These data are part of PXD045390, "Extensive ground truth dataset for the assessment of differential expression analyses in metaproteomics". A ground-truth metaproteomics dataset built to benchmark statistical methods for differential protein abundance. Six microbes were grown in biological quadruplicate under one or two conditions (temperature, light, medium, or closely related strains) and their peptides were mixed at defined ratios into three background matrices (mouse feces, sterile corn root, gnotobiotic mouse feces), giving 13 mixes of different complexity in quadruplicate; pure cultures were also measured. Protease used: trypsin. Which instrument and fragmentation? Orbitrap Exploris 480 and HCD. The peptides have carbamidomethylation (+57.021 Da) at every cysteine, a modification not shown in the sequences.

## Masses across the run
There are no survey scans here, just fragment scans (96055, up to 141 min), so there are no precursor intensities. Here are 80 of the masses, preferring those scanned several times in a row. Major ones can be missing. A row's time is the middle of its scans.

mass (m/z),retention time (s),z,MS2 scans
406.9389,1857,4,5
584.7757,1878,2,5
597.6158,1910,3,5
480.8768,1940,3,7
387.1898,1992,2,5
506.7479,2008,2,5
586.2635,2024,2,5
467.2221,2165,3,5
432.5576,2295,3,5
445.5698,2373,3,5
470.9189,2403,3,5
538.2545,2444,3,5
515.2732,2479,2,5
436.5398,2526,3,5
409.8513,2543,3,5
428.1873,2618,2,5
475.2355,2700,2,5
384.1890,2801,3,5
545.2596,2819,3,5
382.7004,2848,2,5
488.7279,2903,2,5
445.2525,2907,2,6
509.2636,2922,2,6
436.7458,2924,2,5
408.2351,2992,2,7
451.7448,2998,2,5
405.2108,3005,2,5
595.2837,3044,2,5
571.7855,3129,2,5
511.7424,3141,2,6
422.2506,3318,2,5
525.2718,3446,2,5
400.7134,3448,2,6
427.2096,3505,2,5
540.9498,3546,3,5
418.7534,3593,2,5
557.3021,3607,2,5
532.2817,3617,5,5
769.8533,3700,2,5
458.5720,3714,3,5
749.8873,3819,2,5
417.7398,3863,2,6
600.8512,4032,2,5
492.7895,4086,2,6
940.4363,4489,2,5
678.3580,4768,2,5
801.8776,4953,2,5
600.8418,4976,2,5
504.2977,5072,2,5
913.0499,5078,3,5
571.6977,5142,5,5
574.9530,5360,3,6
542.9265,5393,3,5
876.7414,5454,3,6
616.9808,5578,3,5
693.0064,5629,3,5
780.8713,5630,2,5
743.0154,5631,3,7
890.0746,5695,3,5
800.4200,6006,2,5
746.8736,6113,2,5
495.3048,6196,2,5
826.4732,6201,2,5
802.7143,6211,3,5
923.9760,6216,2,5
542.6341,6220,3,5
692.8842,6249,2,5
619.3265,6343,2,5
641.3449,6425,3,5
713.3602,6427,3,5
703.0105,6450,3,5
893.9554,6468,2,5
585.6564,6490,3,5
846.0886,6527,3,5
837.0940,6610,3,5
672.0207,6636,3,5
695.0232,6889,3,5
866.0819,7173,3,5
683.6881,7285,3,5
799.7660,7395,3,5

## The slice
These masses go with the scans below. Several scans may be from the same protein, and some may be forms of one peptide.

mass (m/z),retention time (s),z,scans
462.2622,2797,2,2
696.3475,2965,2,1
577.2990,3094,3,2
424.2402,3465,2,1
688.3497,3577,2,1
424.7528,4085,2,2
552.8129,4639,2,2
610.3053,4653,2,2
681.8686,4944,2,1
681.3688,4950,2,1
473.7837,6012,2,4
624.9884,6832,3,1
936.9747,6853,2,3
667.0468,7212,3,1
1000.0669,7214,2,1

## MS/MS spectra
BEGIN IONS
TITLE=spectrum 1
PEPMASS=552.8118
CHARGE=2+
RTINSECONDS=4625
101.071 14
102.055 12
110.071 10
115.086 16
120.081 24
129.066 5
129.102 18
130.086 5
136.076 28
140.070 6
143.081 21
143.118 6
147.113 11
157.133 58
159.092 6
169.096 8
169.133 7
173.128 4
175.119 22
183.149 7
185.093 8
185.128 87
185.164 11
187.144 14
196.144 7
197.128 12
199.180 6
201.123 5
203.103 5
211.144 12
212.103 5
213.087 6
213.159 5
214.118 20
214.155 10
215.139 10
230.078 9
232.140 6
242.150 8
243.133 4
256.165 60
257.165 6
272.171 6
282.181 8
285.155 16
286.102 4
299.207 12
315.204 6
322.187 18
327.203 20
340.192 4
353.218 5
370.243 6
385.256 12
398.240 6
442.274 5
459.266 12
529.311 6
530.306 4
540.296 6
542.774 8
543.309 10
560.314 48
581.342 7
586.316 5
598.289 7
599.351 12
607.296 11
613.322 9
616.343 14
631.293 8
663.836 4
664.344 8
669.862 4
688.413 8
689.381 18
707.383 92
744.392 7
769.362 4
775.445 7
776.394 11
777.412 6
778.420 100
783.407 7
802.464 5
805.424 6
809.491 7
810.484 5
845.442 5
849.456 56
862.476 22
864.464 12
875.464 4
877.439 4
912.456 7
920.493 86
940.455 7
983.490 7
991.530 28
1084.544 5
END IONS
Interpreted peaks: int AA-CO 115.086 | imm. F 120.081 | int AA 143.081 | a2+ 157.133 | y1+ 175.119 | b2+ 185.128 | int AAA 214.118 | y2+ 232.140 | b3+ 256.165 | int NLG 285.155 | a4+ 299.207 | b4+ 327.203 | a5+ 370.243 | b5+ 398.240 | y4+ 459.266 | y5+ 560.314 | y6+ 707.383 | y7+ 778.420 | y8+ 849.456 | y9+ 920.493 | y10+ 991.530
Candidate: LAAAAFTNLGR, 99%
Likely co-fragmented peptide: RLEISPLTQSSGLPR [z=3] - y2+ 272.171 | y3+ 385.256 | y4+ 442.274 | y5+ 529.311 | b5+ 599.351 | y6+ 616.343 | b7+ 809.491 | y8+ 845.442

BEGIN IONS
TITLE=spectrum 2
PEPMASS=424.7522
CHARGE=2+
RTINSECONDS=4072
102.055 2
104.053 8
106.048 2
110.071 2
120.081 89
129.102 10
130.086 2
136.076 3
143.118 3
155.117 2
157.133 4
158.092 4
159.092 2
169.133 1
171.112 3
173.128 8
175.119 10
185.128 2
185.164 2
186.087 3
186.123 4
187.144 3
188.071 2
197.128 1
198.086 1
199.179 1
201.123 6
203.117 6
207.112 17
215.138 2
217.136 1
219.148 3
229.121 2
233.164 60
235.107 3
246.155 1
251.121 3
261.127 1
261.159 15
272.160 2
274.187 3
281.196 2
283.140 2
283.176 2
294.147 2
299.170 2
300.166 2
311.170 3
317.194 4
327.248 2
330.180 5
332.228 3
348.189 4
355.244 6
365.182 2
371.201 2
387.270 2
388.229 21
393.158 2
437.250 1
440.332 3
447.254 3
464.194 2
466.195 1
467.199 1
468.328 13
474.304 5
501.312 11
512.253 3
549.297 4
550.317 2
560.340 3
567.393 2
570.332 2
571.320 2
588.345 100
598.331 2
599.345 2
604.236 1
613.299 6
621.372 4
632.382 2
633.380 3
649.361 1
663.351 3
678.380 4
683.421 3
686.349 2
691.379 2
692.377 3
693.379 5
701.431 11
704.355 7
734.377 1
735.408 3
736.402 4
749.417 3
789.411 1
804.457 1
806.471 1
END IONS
Interpreted peaks: imm. F 120.081 | int IA-CO 157.133 | y1-NH3+ 158.092 | int LS-CO 173.128 | y1+ 175.119 | int IA 185.128 | int LS 201.123 | a2+ 233.164 | y2+ 246.155 | b2+ 261.159 | int SIA 272.160 | y3-NH3+ 300.166 | y3+ 317.194 | b3-H2O+ 330.180 | b3+ 348.189 | y4-NH3+ 371.201 | y4+ 388.229 | y5+ 501.312 | y6-H2O+ 570.332 | y6-NH3+ 571.320 | y6+ 588.345 | y7-H2O+ 683.421 | y7+ 701.431
Candidate: FLSIAAAR, 99%
Likely co-fragmented peptide: FMNAIMLDGKK [z=3] - y3+ 332.228 | b3+ 393.158 | y4+ 447.254 | b4+ 464.194 | y5+ 560.340 | y6+ 691.379 | y7+ 804.457

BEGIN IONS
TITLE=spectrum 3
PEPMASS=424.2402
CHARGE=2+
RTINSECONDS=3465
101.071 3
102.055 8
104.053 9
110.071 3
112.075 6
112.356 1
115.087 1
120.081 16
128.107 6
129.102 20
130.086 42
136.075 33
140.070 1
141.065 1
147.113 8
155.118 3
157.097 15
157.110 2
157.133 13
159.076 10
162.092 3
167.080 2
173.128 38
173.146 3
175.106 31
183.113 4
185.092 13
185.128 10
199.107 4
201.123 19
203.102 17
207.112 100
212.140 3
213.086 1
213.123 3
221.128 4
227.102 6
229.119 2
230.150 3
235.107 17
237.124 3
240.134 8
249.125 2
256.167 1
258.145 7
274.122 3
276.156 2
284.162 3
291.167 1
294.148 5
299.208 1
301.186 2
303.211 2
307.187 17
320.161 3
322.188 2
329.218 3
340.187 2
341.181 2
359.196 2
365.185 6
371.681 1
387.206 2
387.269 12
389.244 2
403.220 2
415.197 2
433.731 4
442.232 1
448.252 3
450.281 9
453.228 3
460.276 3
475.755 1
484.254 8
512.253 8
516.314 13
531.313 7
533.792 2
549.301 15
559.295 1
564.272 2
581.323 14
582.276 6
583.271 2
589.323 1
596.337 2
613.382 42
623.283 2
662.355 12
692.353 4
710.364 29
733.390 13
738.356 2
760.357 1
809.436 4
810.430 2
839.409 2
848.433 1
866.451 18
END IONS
Interpreted peaks: imm. E 102.055 | imm. M 104.053 | y1-H2O+ 129.102 | y1-NH3+ 130.086 | y1+ 147.113 | a2+ 157.133 | b2+ 185.128 | y2-H2O+ 258.145 | y2+ 276.156 | b4+ 387.206 | y3+ 389.244 | y4+ 460.276 | y5+ 531.313 | y6+ 662.355 | y7+ 733.390
Candidate: IAMAALEK picked at isotope +1, 99%

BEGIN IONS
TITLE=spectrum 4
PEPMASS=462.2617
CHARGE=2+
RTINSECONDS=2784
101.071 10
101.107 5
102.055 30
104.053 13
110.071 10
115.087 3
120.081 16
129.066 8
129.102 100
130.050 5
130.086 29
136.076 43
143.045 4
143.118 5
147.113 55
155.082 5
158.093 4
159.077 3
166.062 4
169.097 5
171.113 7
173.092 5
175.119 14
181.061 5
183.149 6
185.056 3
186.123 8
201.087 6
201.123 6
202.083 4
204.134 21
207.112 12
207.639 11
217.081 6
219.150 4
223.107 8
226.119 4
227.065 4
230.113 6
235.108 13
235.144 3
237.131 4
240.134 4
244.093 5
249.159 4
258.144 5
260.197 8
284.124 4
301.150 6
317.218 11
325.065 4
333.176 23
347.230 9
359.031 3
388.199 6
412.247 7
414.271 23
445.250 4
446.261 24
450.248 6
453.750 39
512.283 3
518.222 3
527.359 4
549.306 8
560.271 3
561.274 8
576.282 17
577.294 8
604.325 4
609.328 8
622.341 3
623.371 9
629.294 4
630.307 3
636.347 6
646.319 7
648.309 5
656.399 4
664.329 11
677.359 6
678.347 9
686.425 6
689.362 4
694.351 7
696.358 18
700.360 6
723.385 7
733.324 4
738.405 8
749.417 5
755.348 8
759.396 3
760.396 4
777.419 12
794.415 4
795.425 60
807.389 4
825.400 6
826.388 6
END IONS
Interpreted peaks: a1+ 101.107 | y1-H2O+ 129.102 | y1-NH3+ 130.086 | imm. Y 136.076 | y1+ 147.113 | b2-NH3+ 169.097 | b2+ 186.123 | y2+ 260.197 | b3-NH3+ 284.124 | b3+ 301.150 | y3+ 347.230 | prec-NH3++ 453.750 | a5+ 549.306 | b5-NH3+ 560.271 | b5+ 577.294 | y5+ 623.371 | b6-H2O+ 646.319 | b6+ 664.329 | y6+ 738.405 | a7+ 749.417 | b7-H2O+ 759.396 | b7+ 777.419 | y7+ 795.425
Candidate: KGDYLSLK, 99%
Likely co-fragmented peptide: MKETAESYLGEK [z=3] - y3+ 333.176 | y4+ 446.261 | b5+ 561.274 | y5+ 609.328 | y6+ 696.358 | y7+ 825.400

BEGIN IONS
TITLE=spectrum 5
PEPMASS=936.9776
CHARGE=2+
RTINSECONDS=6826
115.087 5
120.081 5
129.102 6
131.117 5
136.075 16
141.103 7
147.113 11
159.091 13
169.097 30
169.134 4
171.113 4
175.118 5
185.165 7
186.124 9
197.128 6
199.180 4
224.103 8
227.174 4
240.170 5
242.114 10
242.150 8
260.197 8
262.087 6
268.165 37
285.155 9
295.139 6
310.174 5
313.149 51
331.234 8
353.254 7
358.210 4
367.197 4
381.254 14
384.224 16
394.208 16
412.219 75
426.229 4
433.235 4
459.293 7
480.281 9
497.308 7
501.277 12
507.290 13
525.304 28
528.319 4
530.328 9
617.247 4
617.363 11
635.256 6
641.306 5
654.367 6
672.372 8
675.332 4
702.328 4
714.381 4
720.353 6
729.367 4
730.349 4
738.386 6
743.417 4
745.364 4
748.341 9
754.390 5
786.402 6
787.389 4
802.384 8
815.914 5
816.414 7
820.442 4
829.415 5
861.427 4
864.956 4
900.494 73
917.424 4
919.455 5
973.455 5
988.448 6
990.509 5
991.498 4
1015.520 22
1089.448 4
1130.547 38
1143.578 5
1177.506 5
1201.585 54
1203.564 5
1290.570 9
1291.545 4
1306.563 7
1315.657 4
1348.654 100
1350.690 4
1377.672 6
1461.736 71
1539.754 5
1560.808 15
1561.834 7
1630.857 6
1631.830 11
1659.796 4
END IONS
Interpreted peaks: imm. F 120.081 | y1-H2O+ 129.102 | int PA-CO 141.103 | y1+ 147.113 | imm. W 159.091 | int PA 169.097 | int AV 171.113 | b3-H2O+ 224.103 | b3+ 242.114 | y2+ 260.197 | int PAV 268.165 | a4+ 285.155 | b4-H2O+ 295.139 | b4+ 313.149 | y3+ 331.234 | a5+ 384.224 | b5-H2O+ 394.208 | b5+ 412.219 | y4+ 459.293 | a6+ 497.308 | b6-H2O+ 507.290 | b6+ 525.304 | int PAVIF 528.319 | y5+ 530.328 | y6+ 617.363 | int PWSAQA 641.306 | b7-H2O+ 654.367 | b7+ 672.372 | y16++ 864.956 | y8+ 900.494 | b10+ 973.455 | y9+ 1015.520 | y10+ 1130.547 | y11+ 1201.585 | y12+ 1348.654 | y13+ 1461.736 | y14+ 1560.808 | y15+ 1631.830
Candidate: GSPAVIFADDPWSAQAIK, 99%

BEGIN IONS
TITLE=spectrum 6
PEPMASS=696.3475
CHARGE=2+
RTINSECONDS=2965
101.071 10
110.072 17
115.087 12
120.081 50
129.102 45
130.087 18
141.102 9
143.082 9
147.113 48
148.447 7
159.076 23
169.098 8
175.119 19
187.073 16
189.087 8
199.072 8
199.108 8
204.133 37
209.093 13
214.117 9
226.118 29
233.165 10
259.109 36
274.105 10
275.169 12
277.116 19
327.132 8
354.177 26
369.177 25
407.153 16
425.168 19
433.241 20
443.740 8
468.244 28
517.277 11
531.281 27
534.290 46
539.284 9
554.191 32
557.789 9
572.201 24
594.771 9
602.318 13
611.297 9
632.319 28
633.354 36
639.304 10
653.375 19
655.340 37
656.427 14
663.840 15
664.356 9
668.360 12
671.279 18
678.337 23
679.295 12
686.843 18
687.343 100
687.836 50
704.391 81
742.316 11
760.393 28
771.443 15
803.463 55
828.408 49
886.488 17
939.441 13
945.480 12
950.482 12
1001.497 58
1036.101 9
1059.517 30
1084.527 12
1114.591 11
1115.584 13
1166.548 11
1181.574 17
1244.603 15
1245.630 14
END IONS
Interpreted peaks: a1+ 101.071 | y1-H2O+ 129.102 | y1-NH3+ 130.087 | y1+ 147.113 | int TG 159.076 | y2+ 204.133 | b2-NH3+ 209.093 | b2+ 226.118 | y3+ 275.169 | b4-NH3+ 425.168 | y5+ 433.241 | y11-H2O++ 517.277 | y6+ 534.290 | b5-NH3+ 572.201 | y13++ 632.319 | y7+ 633.354 | b6-NH3+ 671.279 | prec-H2O++ 687.343 | prec-NH3++ 687.836 | y8+ 704.391 | b7-NH3+ 742.316 | y9+ 803.463 | y10+ 950.482 | b13-CH4SO+ 1181.574 | y13-H2O+ 1245.630
Candidate: QPDTM(ox)VAVTGTAGK, 99%

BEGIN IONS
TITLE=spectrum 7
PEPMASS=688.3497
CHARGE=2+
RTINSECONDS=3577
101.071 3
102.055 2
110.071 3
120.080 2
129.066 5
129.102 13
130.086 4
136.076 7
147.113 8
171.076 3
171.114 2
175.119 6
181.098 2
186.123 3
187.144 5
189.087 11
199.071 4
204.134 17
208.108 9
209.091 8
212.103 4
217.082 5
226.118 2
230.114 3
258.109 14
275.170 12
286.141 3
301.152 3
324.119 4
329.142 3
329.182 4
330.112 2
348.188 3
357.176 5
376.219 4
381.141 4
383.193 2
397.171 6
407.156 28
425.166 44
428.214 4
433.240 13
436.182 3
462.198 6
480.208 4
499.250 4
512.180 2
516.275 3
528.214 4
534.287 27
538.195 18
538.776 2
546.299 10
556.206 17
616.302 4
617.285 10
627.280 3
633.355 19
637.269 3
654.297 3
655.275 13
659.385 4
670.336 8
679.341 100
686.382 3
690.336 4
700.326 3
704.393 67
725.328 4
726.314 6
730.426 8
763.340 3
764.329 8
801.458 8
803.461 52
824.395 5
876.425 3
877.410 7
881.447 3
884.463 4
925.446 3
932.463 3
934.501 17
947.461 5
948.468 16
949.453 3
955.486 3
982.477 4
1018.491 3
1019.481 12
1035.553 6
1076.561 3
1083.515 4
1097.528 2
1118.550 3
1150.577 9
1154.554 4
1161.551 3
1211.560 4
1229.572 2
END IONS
Compared with scan 6, this peptide measures about 16.00 Da lighter. Recurring here: scan 6's y1+, y2+, y3+, y5+, y6+, y7+, y8+ and y9+. Shifted by that mass: that scan's y10+ to 934.501.
Interpreted peaks: a1+ 101.071 | int AG 129.066 | y1-H2O+ 129.102 | y1-NH3+ 130.086 | y1+ 147.113 | int VA 171.114 | y2-H2O+ 186.123 | int DT-CO 189.087 | int DT-H2O 199.071 | y2+ 204.134 | b2-H2O+ 208.108 | b2-NH3+ 209.091 | int GTA-H2O 212.103 | int DT 217.082 | b2+ 226.118 | int GTA 230.114 | y3+ 275.170 | b3-NH3+ 324.119 | int AVTG 329.182 | y4+ 376.219 | b4-NH3+ 425.166 | y5+ 433.240 | y6-H2O+ 516.275 | y6+ 534.287 | b5-NH3+ 556.206 | y7+ 633.355 | b6-H2O+ 654.297 | b6-NH3+ 655.275 | prec-H2O++ 679.341 | y8-H2O+ 686.382 | y8+ 704.393 | b7-H2O+ 725.328 | b7-NH3+ 726.314 | y9+ 803.461 | b8-H2O+ 824.395 | b9-H2O+ 925.446 | y10+ 934.501 | y11+ 1035.553 | b11-H2O+ 1083.515 | y12+ 1150.577 | b12-H2O+ 1154.554 | b13-H2O+ 1211.560 | b13+ 1229.572
Candidate: QPDTMVAVTGTAGK, 99%

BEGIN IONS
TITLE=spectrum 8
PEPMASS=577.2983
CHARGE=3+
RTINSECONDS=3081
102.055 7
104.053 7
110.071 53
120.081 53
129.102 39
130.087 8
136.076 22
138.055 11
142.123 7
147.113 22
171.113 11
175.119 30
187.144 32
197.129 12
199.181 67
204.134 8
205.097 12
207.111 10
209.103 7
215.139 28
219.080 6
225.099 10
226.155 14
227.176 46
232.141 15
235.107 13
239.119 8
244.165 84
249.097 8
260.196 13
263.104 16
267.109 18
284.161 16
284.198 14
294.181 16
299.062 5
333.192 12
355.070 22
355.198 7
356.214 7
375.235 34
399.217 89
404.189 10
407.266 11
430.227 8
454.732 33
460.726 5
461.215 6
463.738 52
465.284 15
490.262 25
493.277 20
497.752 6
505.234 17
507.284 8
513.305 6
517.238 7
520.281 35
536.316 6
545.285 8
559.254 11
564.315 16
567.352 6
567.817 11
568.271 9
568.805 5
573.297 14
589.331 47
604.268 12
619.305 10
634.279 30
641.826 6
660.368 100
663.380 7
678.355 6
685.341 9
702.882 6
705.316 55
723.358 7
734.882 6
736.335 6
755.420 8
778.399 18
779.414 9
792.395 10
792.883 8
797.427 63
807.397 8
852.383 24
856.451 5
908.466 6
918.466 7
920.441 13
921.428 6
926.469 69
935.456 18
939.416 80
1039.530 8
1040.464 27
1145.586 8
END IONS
Interpreted peaks: -
Candidate: unknown
Some peaks fit a peptide that may have been co-isolated: LLEHAVDTVR [z=2] - y1+ 175.119 | b2+ 227.176 | y3+ 375.235 | y4+ 490.262 | b4+ 493.277 | b5+ 564.315 | y5+ 589.331 | y6+ 660.368 | b6+ 663.380 | y7+ 797.427 | y8+ 926.469

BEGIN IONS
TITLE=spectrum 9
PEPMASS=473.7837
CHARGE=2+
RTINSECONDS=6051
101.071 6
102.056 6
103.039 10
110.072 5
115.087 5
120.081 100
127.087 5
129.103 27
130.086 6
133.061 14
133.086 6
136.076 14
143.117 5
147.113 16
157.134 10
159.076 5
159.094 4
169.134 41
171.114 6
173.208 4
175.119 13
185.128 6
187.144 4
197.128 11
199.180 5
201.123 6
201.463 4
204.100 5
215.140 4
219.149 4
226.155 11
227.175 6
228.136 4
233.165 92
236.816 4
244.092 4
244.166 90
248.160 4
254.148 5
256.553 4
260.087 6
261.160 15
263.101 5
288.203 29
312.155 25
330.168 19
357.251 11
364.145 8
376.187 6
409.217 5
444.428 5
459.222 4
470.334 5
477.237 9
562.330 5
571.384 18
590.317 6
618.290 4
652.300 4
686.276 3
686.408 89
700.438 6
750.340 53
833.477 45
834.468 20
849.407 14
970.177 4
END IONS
Interpreted peaks: imm. F 120.081 | y1-H2O+ 129.103 | y1-NH3+ 130.086 | y1+ 147.113 | int TL-CO 187.144 | int TL-H2O 197.128 | int LL-CO 199.180 | int TL 215.140 | y2-H2O+ 226.155 | int LL 227.175 | a2+ 233.165 | y2+ 244.166 | b2+ 261.160 | int FD 263.101 | int DTL-H2O 312.155 | int DTL 330.168 | y3+ 357.251 | b3+ 376.187 | b4-H2O+ 459.222 | y4+ 470.334 | b4+ 477.237 | y5+ 571.384 | b5+ 590.317 | y6+ 686.408 | y7+ 833.477
Candidate: LFDTLLPK, 99%

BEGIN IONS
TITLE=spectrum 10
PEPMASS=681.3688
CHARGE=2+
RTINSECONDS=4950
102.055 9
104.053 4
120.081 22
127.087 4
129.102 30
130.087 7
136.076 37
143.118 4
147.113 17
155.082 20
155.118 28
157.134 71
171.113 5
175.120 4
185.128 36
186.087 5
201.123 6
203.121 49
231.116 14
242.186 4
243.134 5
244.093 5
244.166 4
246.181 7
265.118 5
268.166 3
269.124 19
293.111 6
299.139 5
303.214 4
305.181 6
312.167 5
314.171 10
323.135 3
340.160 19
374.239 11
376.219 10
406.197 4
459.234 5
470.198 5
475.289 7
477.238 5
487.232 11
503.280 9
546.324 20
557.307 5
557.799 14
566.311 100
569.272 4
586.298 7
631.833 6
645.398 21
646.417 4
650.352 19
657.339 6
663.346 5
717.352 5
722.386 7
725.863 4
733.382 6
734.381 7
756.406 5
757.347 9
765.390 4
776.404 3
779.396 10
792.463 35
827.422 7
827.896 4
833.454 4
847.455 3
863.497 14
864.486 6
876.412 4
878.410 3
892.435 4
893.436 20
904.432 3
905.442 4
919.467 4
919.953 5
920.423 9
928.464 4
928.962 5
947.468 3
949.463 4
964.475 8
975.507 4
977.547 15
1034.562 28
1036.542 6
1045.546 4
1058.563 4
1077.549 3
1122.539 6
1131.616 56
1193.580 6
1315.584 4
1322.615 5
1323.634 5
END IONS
Interpreted peaks: imm. M 104.053 | imm. F 120.081 | int PG-CO 127.087 | y1-H2O+ 129.102 | y1-NH3+ 130.087 | int VA-CO 143.118 | y1+ 147.113 | int PG 155.082 | int VA 171.113 | int NA 186.087 | a2+ 203.121 | b2+ 231.116 | int PGN 269.124 | y3+ 305.181 | int PGNA 340.160 | y4+ 376.219 | y5+ 475.289 | int PGNAF 487.232 | y6+ 546.324 | y12-H2O++ 557.307 | y12-NH3++ 557.799 | y12++ 566.311 | int PGNAFV 586.298 | y13++ 631.833 | y7+ 645.398 | y8+ 792.463 | y9+ 863.497 | y10+ 977.547 | y11+ 1034.562 | y12+ 1131.616
Candidate: VMPGNAFVAVAGTK, 99%
Likely co-fragmented peptide: ALEYLKEAGTANEFEGAVK [z=3] - b2+ 185.128 | y2+ 246.181 | b3+ 314.171 | y4+ 374.239 | b4+ 477.238 | y5+ 503.280 | y6+ 650.352 | y7+ 779.396 | b7+ 847.455 | y8+ 893.436 | y9+ 964.475 | y11+ 1122.539 | y12+ 1193.580 | y13+ 1322.615

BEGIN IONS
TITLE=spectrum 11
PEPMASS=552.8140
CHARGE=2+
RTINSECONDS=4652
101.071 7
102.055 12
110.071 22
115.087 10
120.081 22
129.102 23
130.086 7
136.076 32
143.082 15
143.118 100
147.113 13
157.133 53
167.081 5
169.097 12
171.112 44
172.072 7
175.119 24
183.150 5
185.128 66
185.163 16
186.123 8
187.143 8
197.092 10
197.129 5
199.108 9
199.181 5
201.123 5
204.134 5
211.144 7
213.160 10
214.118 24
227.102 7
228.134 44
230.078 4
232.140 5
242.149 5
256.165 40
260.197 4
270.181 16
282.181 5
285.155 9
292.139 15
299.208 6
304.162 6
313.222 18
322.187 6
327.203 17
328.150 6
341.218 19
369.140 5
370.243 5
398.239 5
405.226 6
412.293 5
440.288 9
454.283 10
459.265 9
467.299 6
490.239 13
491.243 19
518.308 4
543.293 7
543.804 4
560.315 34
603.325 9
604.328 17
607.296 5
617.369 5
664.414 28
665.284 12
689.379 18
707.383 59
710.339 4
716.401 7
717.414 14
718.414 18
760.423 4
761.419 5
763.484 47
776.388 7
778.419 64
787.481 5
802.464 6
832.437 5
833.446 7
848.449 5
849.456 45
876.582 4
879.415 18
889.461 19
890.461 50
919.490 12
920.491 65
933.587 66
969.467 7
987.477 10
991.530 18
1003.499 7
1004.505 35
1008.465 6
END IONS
The same precursor as scan 1 and at about the same time. Recurring here: scan 1's y2+, y4+, y5+, y6+, y7+, y8+, y9+ and y10+.
Interpreted peaks: imm. F 120.081 | a2+ 157.133 | y1+ 175.119 | b2+ 185.128 | int AAA 214.118 | y2+ 232.140 | b3+ 256.165 | int NLG 285.155 | a4+ 299.208 | b4+ 327.203 | a5+ 370.243 | b5+ 398.239 | y4+ 459.265 | y5-NH3+ 543.293 | prec-H2O++ 543.804 | y5+ 560.315 | y6+ 707.383 | y7+ 778.419 | y8-NH3+ 832.437 | y8+ 849.456 | y9+ 920.491 | y10+ 991.530
Candidate: LAAAAFTNLGR, 99%

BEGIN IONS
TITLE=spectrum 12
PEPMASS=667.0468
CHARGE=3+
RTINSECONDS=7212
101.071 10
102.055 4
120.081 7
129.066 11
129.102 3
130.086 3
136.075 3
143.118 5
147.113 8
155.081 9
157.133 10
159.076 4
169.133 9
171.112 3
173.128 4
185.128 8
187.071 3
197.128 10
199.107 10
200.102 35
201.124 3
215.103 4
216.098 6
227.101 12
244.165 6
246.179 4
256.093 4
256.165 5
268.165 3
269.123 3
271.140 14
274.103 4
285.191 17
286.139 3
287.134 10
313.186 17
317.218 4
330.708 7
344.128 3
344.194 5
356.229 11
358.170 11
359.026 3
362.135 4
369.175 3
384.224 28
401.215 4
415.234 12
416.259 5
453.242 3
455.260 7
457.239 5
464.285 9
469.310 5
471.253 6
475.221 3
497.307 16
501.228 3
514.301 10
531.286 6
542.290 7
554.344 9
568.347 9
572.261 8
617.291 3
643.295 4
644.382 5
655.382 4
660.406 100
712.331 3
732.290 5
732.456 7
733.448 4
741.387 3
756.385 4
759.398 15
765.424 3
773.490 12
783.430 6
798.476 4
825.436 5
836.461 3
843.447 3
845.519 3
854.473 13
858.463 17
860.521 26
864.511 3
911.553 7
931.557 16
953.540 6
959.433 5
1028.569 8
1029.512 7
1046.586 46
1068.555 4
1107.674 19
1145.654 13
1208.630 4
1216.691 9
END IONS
Interpreted peaks: a2+ 101.071 | imm. F 120.081 | b2+ 129.066 | y1-H2O+ 129.102 | y1-NH3+ 130.086 | int AV-CO 143.118 | y1+ 147.113 | int AI-CO 157.133 | int AS 159.076 | int PV-CO 169.133 | int AV 171.112 | int SI-CO 173.128 | int AI 185.128 | int DA 187.071 | int PV 197.128 | b3+ 200.102 | int SI 201.124 | int VD 215.103 | int SQ 216.098 | y2+ 246.179 | int DAS-H2O 256.093 | int AAI 256.165 | int ASQ-H2O 269.123 | int DAS 274.103 | a4+ 285.191 | int AVD 286.139 | int ASQ 287.134 | b4+ 313.186 | y3+ 317.218 | y6++ 330.708 | int PVF 344.194 | a5+ 356.229 | int ASQA 358.170 | b5+ 384.224 | int PVFA 415.234 | y4+ 464.285 | a6+ 469.310 | b6+ 497.307 | int PVFAV 514.301 | b7+ 568.347 | b8+ 655.382 | y6+ 660.406 | b9-H2O+ 765.424 | y7+ 773.490 | b9+ 783.430 | b10-H2O+ 836.461 | b10+ 854.473 | y8+ 860.521 | y9+ 931.557 | b11+ 953.540 | y10-H2O+ 1028.569 | y10+ 1046.586 | y11+ 1145.654 | b14-H2O+ 1208.630 | y12+ 1216.691
Candidate: GAAIAIASQAVDASIPVFAVK, 99%

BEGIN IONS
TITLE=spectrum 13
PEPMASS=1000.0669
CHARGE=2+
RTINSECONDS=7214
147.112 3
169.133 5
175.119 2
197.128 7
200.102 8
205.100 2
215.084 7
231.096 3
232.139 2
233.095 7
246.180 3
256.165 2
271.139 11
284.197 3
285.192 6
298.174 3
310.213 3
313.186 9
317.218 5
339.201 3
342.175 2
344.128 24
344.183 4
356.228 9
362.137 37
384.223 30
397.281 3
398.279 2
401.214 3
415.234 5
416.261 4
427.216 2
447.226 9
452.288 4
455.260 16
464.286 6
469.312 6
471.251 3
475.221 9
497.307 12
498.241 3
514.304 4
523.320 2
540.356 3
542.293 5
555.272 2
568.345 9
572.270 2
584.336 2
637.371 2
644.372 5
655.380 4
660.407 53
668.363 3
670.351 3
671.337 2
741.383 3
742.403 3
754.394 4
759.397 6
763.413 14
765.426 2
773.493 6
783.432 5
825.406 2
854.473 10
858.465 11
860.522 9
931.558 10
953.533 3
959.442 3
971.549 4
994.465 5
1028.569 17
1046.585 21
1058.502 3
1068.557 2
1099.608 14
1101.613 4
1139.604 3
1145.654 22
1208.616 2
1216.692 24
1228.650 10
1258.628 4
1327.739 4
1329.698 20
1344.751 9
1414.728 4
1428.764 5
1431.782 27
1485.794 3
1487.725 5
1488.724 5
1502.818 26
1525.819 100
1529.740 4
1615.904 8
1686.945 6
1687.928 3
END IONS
The same neutral mass as scan 12, in a different charge state and at about the same time. The peaks in common include scan 12's y4+, y6+, y7+, y8+, y9+, y10+, y11+ and y12+.
Interpreted peaks: y1+ 147.112 | int PV-CO 169.133 | int PV 197.128 | b3+ 200.102 | y2+ 246.180 | int AAI 256.165 | a4+ 285.192 | int SIP 298.174 | int IPV 310.213 | b4+ 313.186 | y3+ 317.218 | a5+ 356.228 | b5+ 384.223 | int PVFA 415.234 | y4+ 464.286 | a6+ 469.312 | b6+ 497.307 | int PVFAV 514.304 | b7+ 568.345 | b8-H2O+ 637.371 | b8+ 655.380 | y6+ 660.407 | b9-H2O+ 765.426 | y7+ 773.493 | b9+ 783.432 | b10+ 854.473 | y8+ 860.522 | y9+ 931.558 | b11+ 953.533 | y20++ 971.549 | y10-H2O+ 1028.569 | y10+ 1046.585 | b12+ 1068.557 | b13+ 1139.604 | y11+ 1145.654 | b14-H2O+ 1208.616 | y12+ 1216.692 | y13+ 1344.751 | y14+ 1431.782 | y15-NH3+ 1485.794 | y15+ 1502.818 | y16+ 1615.904 | y17+ 1686.945
Candidate: GAAIAIASQAVDASIPVFAVK, 99%
Likely co-fragmented peptide: MTEIPVTEAGIVDLDALGR [z=2] - y1+ 175.119 | y2+ 232.139 | b2+ 233.095 | b3+ 362.137 | y4+ 416.261 | b4+ 475.221 | b5+ 572.270 | y6+ 644.372 | y7+ 759.397 | y8+ 858.465 | y11+ 1099.608 | y12+ 1228.650 | y13+ 1329.698 | y14+ 1428.764 | y15+ 1525.819

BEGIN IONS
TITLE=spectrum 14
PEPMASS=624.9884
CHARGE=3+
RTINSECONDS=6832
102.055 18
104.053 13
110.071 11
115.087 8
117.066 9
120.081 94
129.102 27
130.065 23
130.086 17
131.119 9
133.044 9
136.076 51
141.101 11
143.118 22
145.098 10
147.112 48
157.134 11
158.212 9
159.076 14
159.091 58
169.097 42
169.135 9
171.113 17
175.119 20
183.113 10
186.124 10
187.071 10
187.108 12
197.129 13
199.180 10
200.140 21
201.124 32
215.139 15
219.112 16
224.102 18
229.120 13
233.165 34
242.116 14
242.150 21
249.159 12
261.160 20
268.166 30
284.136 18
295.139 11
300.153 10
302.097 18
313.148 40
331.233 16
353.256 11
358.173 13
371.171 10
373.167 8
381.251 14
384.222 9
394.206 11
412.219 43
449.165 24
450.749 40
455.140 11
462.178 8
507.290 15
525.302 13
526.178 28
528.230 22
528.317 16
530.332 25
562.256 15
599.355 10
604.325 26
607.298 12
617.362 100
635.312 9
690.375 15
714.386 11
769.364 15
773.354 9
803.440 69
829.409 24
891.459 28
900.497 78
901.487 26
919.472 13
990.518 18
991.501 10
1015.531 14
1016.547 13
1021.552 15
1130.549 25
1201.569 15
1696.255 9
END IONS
Same neutral mass as scan 5, at another charge and at about the same time. The peaks in common include that scan's y1+, y3+, y5+, y6+, y8+, y9+, y10+ and y11+.
Interpreted peaks: a2+ 117.066 | imm. F 120.081 | y1-H2O+ 129.102 | y1-NH3+ 130.086 | int PA-CO 141.101 | int AV-CO 143.118 | y1+ 147.112 | int SA 159.076 | imm. W 159.091 | int PA 169.097 | int AV 171.113 | int AD 187.071 | int FA 219.112 | b3-H2O+ 224.102 | int IF-CO 233.165 | b3+ 242.116 | int IF 261.160 | int PAV 268.166 | int PW 284.136 | b4-H2O+ 295.139 | int ADD 302.097 | b4+ 313.148 | y3+ 331.233 | int SAQA 358.173 | int PWS 371.171 | int PAVI 381.251 | a5+ 384.222 | b5-H2O+ 394.206 | b5+ 412.219 | int FADD 449.165 | y8++ 450.749 | b6-H2O+ 507.290 | b6+ 525.302 | int PAVIF 528.317 | y5+ 530.332 | y6-H2O+ 599.355 | y6+ 617.362 | y7+ 803.440 | y8+ 900.497 | y9+ 1015.531 | y10+ 1130.549 | y11+ 1201.569
Candidate: GSPAVIFADDPWSAQAIK, 99%

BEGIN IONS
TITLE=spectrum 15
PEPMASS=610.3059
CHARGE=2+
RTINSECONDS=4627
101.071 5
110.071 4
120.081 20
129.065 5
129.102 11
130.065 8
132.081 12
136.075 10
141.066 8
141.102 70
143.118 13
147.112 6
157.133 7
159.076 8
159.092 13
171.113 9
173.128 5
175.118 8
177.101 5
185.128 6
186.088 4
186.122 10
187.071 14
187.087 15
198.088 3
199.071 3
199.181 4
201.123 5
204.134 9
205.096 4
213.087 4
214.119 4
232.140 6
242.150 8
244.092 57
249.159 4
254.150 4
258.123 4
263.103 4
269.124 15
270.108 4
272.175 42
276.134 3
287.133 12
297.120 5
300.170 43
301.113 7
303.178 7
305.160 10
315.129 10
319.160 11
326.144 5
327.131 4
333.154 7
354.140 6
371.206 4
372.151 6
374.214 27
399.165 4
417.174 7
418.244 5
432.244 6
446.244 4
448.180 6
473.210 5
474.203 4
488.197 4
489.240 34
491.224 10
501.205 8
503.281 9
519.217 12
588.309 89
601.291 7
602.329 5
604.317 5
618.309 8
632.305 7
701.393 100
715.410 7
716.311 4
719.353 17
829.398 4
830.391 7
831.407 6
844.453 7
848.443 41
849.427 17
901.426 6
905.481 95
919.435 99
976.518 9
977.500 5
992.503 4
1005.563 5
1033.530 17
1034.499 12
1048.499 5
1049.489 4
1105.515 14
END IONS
Interpreted peaks: int GA-CO 101.071 | imm. F 120.081 | int GA 129.065 | a2+ 159.076 | y1+ 175.118 | int GF-CO 177.101 | int GAG 186.088 | b2+ 187.071 | int GF 205.096 | y2+ 232.140 | b3+ 244.092 | int AGF 276.134 | a4+ 287.133 | b4-H2O+ 297.120 | int DGAG 301.113 | y3+ 303.178 | b4+ 315.129 | int GAGF 333.154 | b5-H2O+ 354.140 | b5+ 372.151 | y4+ 374.214 | y5+ 489.240 | a6+ 491.224 | b6-H2O+ 501.205 | b6+ 519.217 | y6+ 588.309 | b7+ 632.305 | y7+ 701.393 | y9+ 905.481 | y10+ 976.518 | y11+ 1033.530
Candidate: ADGAGFIVDAAGR, 99%
Likely co-fragmented peptide: LWAETDALDGK [z=2] - y1+ 147.112 | y2+ 204.134 | b2+ 300.170 | y3+ 319.160 | b3+ 371.206 | y4+ 432.244 | y5+ 503.281 | y6+ 618.309 | y7+ 719.353 | y9+ 919.435 | y10+ 1105.515

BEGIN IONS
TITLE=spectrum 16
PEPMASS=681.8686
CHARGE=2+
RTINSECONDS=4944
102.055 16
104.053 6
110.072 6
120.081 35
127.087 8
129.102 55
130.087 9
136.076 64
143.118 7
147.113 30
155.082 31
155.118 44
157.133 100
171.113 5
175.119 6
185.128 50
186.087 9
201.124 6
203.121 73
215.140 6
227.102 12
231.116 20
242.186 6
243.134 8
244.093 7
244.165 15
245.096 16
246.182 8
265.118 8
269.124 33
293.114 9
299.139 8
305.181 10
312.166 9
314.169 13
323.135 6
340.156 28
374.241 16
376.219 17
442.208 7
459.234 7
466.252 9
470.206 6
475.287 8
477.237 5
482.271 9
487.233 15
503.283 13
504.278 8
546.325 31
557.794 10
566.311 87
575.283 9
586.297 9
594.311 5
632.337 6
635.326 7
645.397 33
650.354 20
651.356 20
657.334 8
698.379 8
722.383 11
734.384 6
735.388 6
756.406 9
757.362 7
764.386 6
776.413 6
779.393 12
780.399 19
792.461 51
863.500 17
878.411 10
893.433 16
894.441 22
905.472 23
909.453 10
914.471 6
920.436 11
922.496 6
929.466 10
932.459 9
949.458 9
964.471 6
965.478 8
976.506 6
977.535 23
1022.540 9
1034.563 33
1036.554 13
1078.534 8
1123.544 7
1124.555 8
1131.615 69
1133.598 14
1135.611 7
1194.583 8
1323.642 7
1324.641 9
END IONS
Interpreted peaks: imm. M 104.053 | imm. F 120.081 | y1-H2O+ 129.102 | y1-NH3+ 130.087 | y1+ 147.113 | a2+ 203.121 | b2+ 231.116 | int PGN 269.124 | y3+ 305.181 | y4+ 376.219 | y5+ 475.287 | int PGNAF 487.233 | y6+ 546.325 | y12-NH3++ 557.794 | y12++ 566.311 | int PGNAFV 586.297 | y7+ 645.397 | y8+ 792.461 | y9+ 863.500 | y10+ 977.535 | y11+ 1034.563 | y12+ 1131.615
Candidate: VMPGNAFVAVAGTK picked at isotope +1, 99%

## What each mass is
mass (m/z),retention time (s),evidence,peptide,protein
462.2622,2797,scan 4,KGDYLSLK,murE
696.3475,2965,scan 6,QPDTM(ox)VAVTGTAGK,murE
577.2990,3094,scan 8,unknown,-
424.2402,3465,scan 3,IAMAALEK picked at isotope +1,murE
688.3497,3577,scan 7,QPDTMVAVTGTAGK,murE
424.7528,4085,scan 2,FLSIAAAR,murE
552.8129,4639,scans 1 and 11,LAAAAFTNLGR,murE
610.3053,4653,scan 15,ADGAGFIVDAAGR,murE
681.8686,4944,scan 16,VMPGNAFVAVAGTK picked at isotope +1,murE
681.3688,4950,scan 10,VMPGNAFVAVAGTK,murE
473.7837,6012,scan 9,LFDTLLPK,murE
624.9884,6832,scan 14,GSPAVIFADDPWSAQAIK,murE
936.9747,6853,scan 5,GSPAVIFADDPWSAQAIK,murE
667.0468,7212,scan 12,GAAIAIASQAVDASIPVFAVK,murE
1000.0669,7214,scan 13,GAAIAIASQAVDASIPVFAVK,murE

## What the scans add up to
- Scans 1, 2, 3, 4, 5, 6, 7, 9, 10, 11, 12, 13, 14, 15 and 16: 10 peptides of UDP-N-acetylmuramoyl-L-alanyl-D-glutamate--2,6-diaminopimelate ligase (murE, Q1ME28, Rhizobium johnstonii). These scans cover residues 40-87, 92-99, 104-117, 196-206, 225-250, 265-272 and 323-330 of its 489 residues.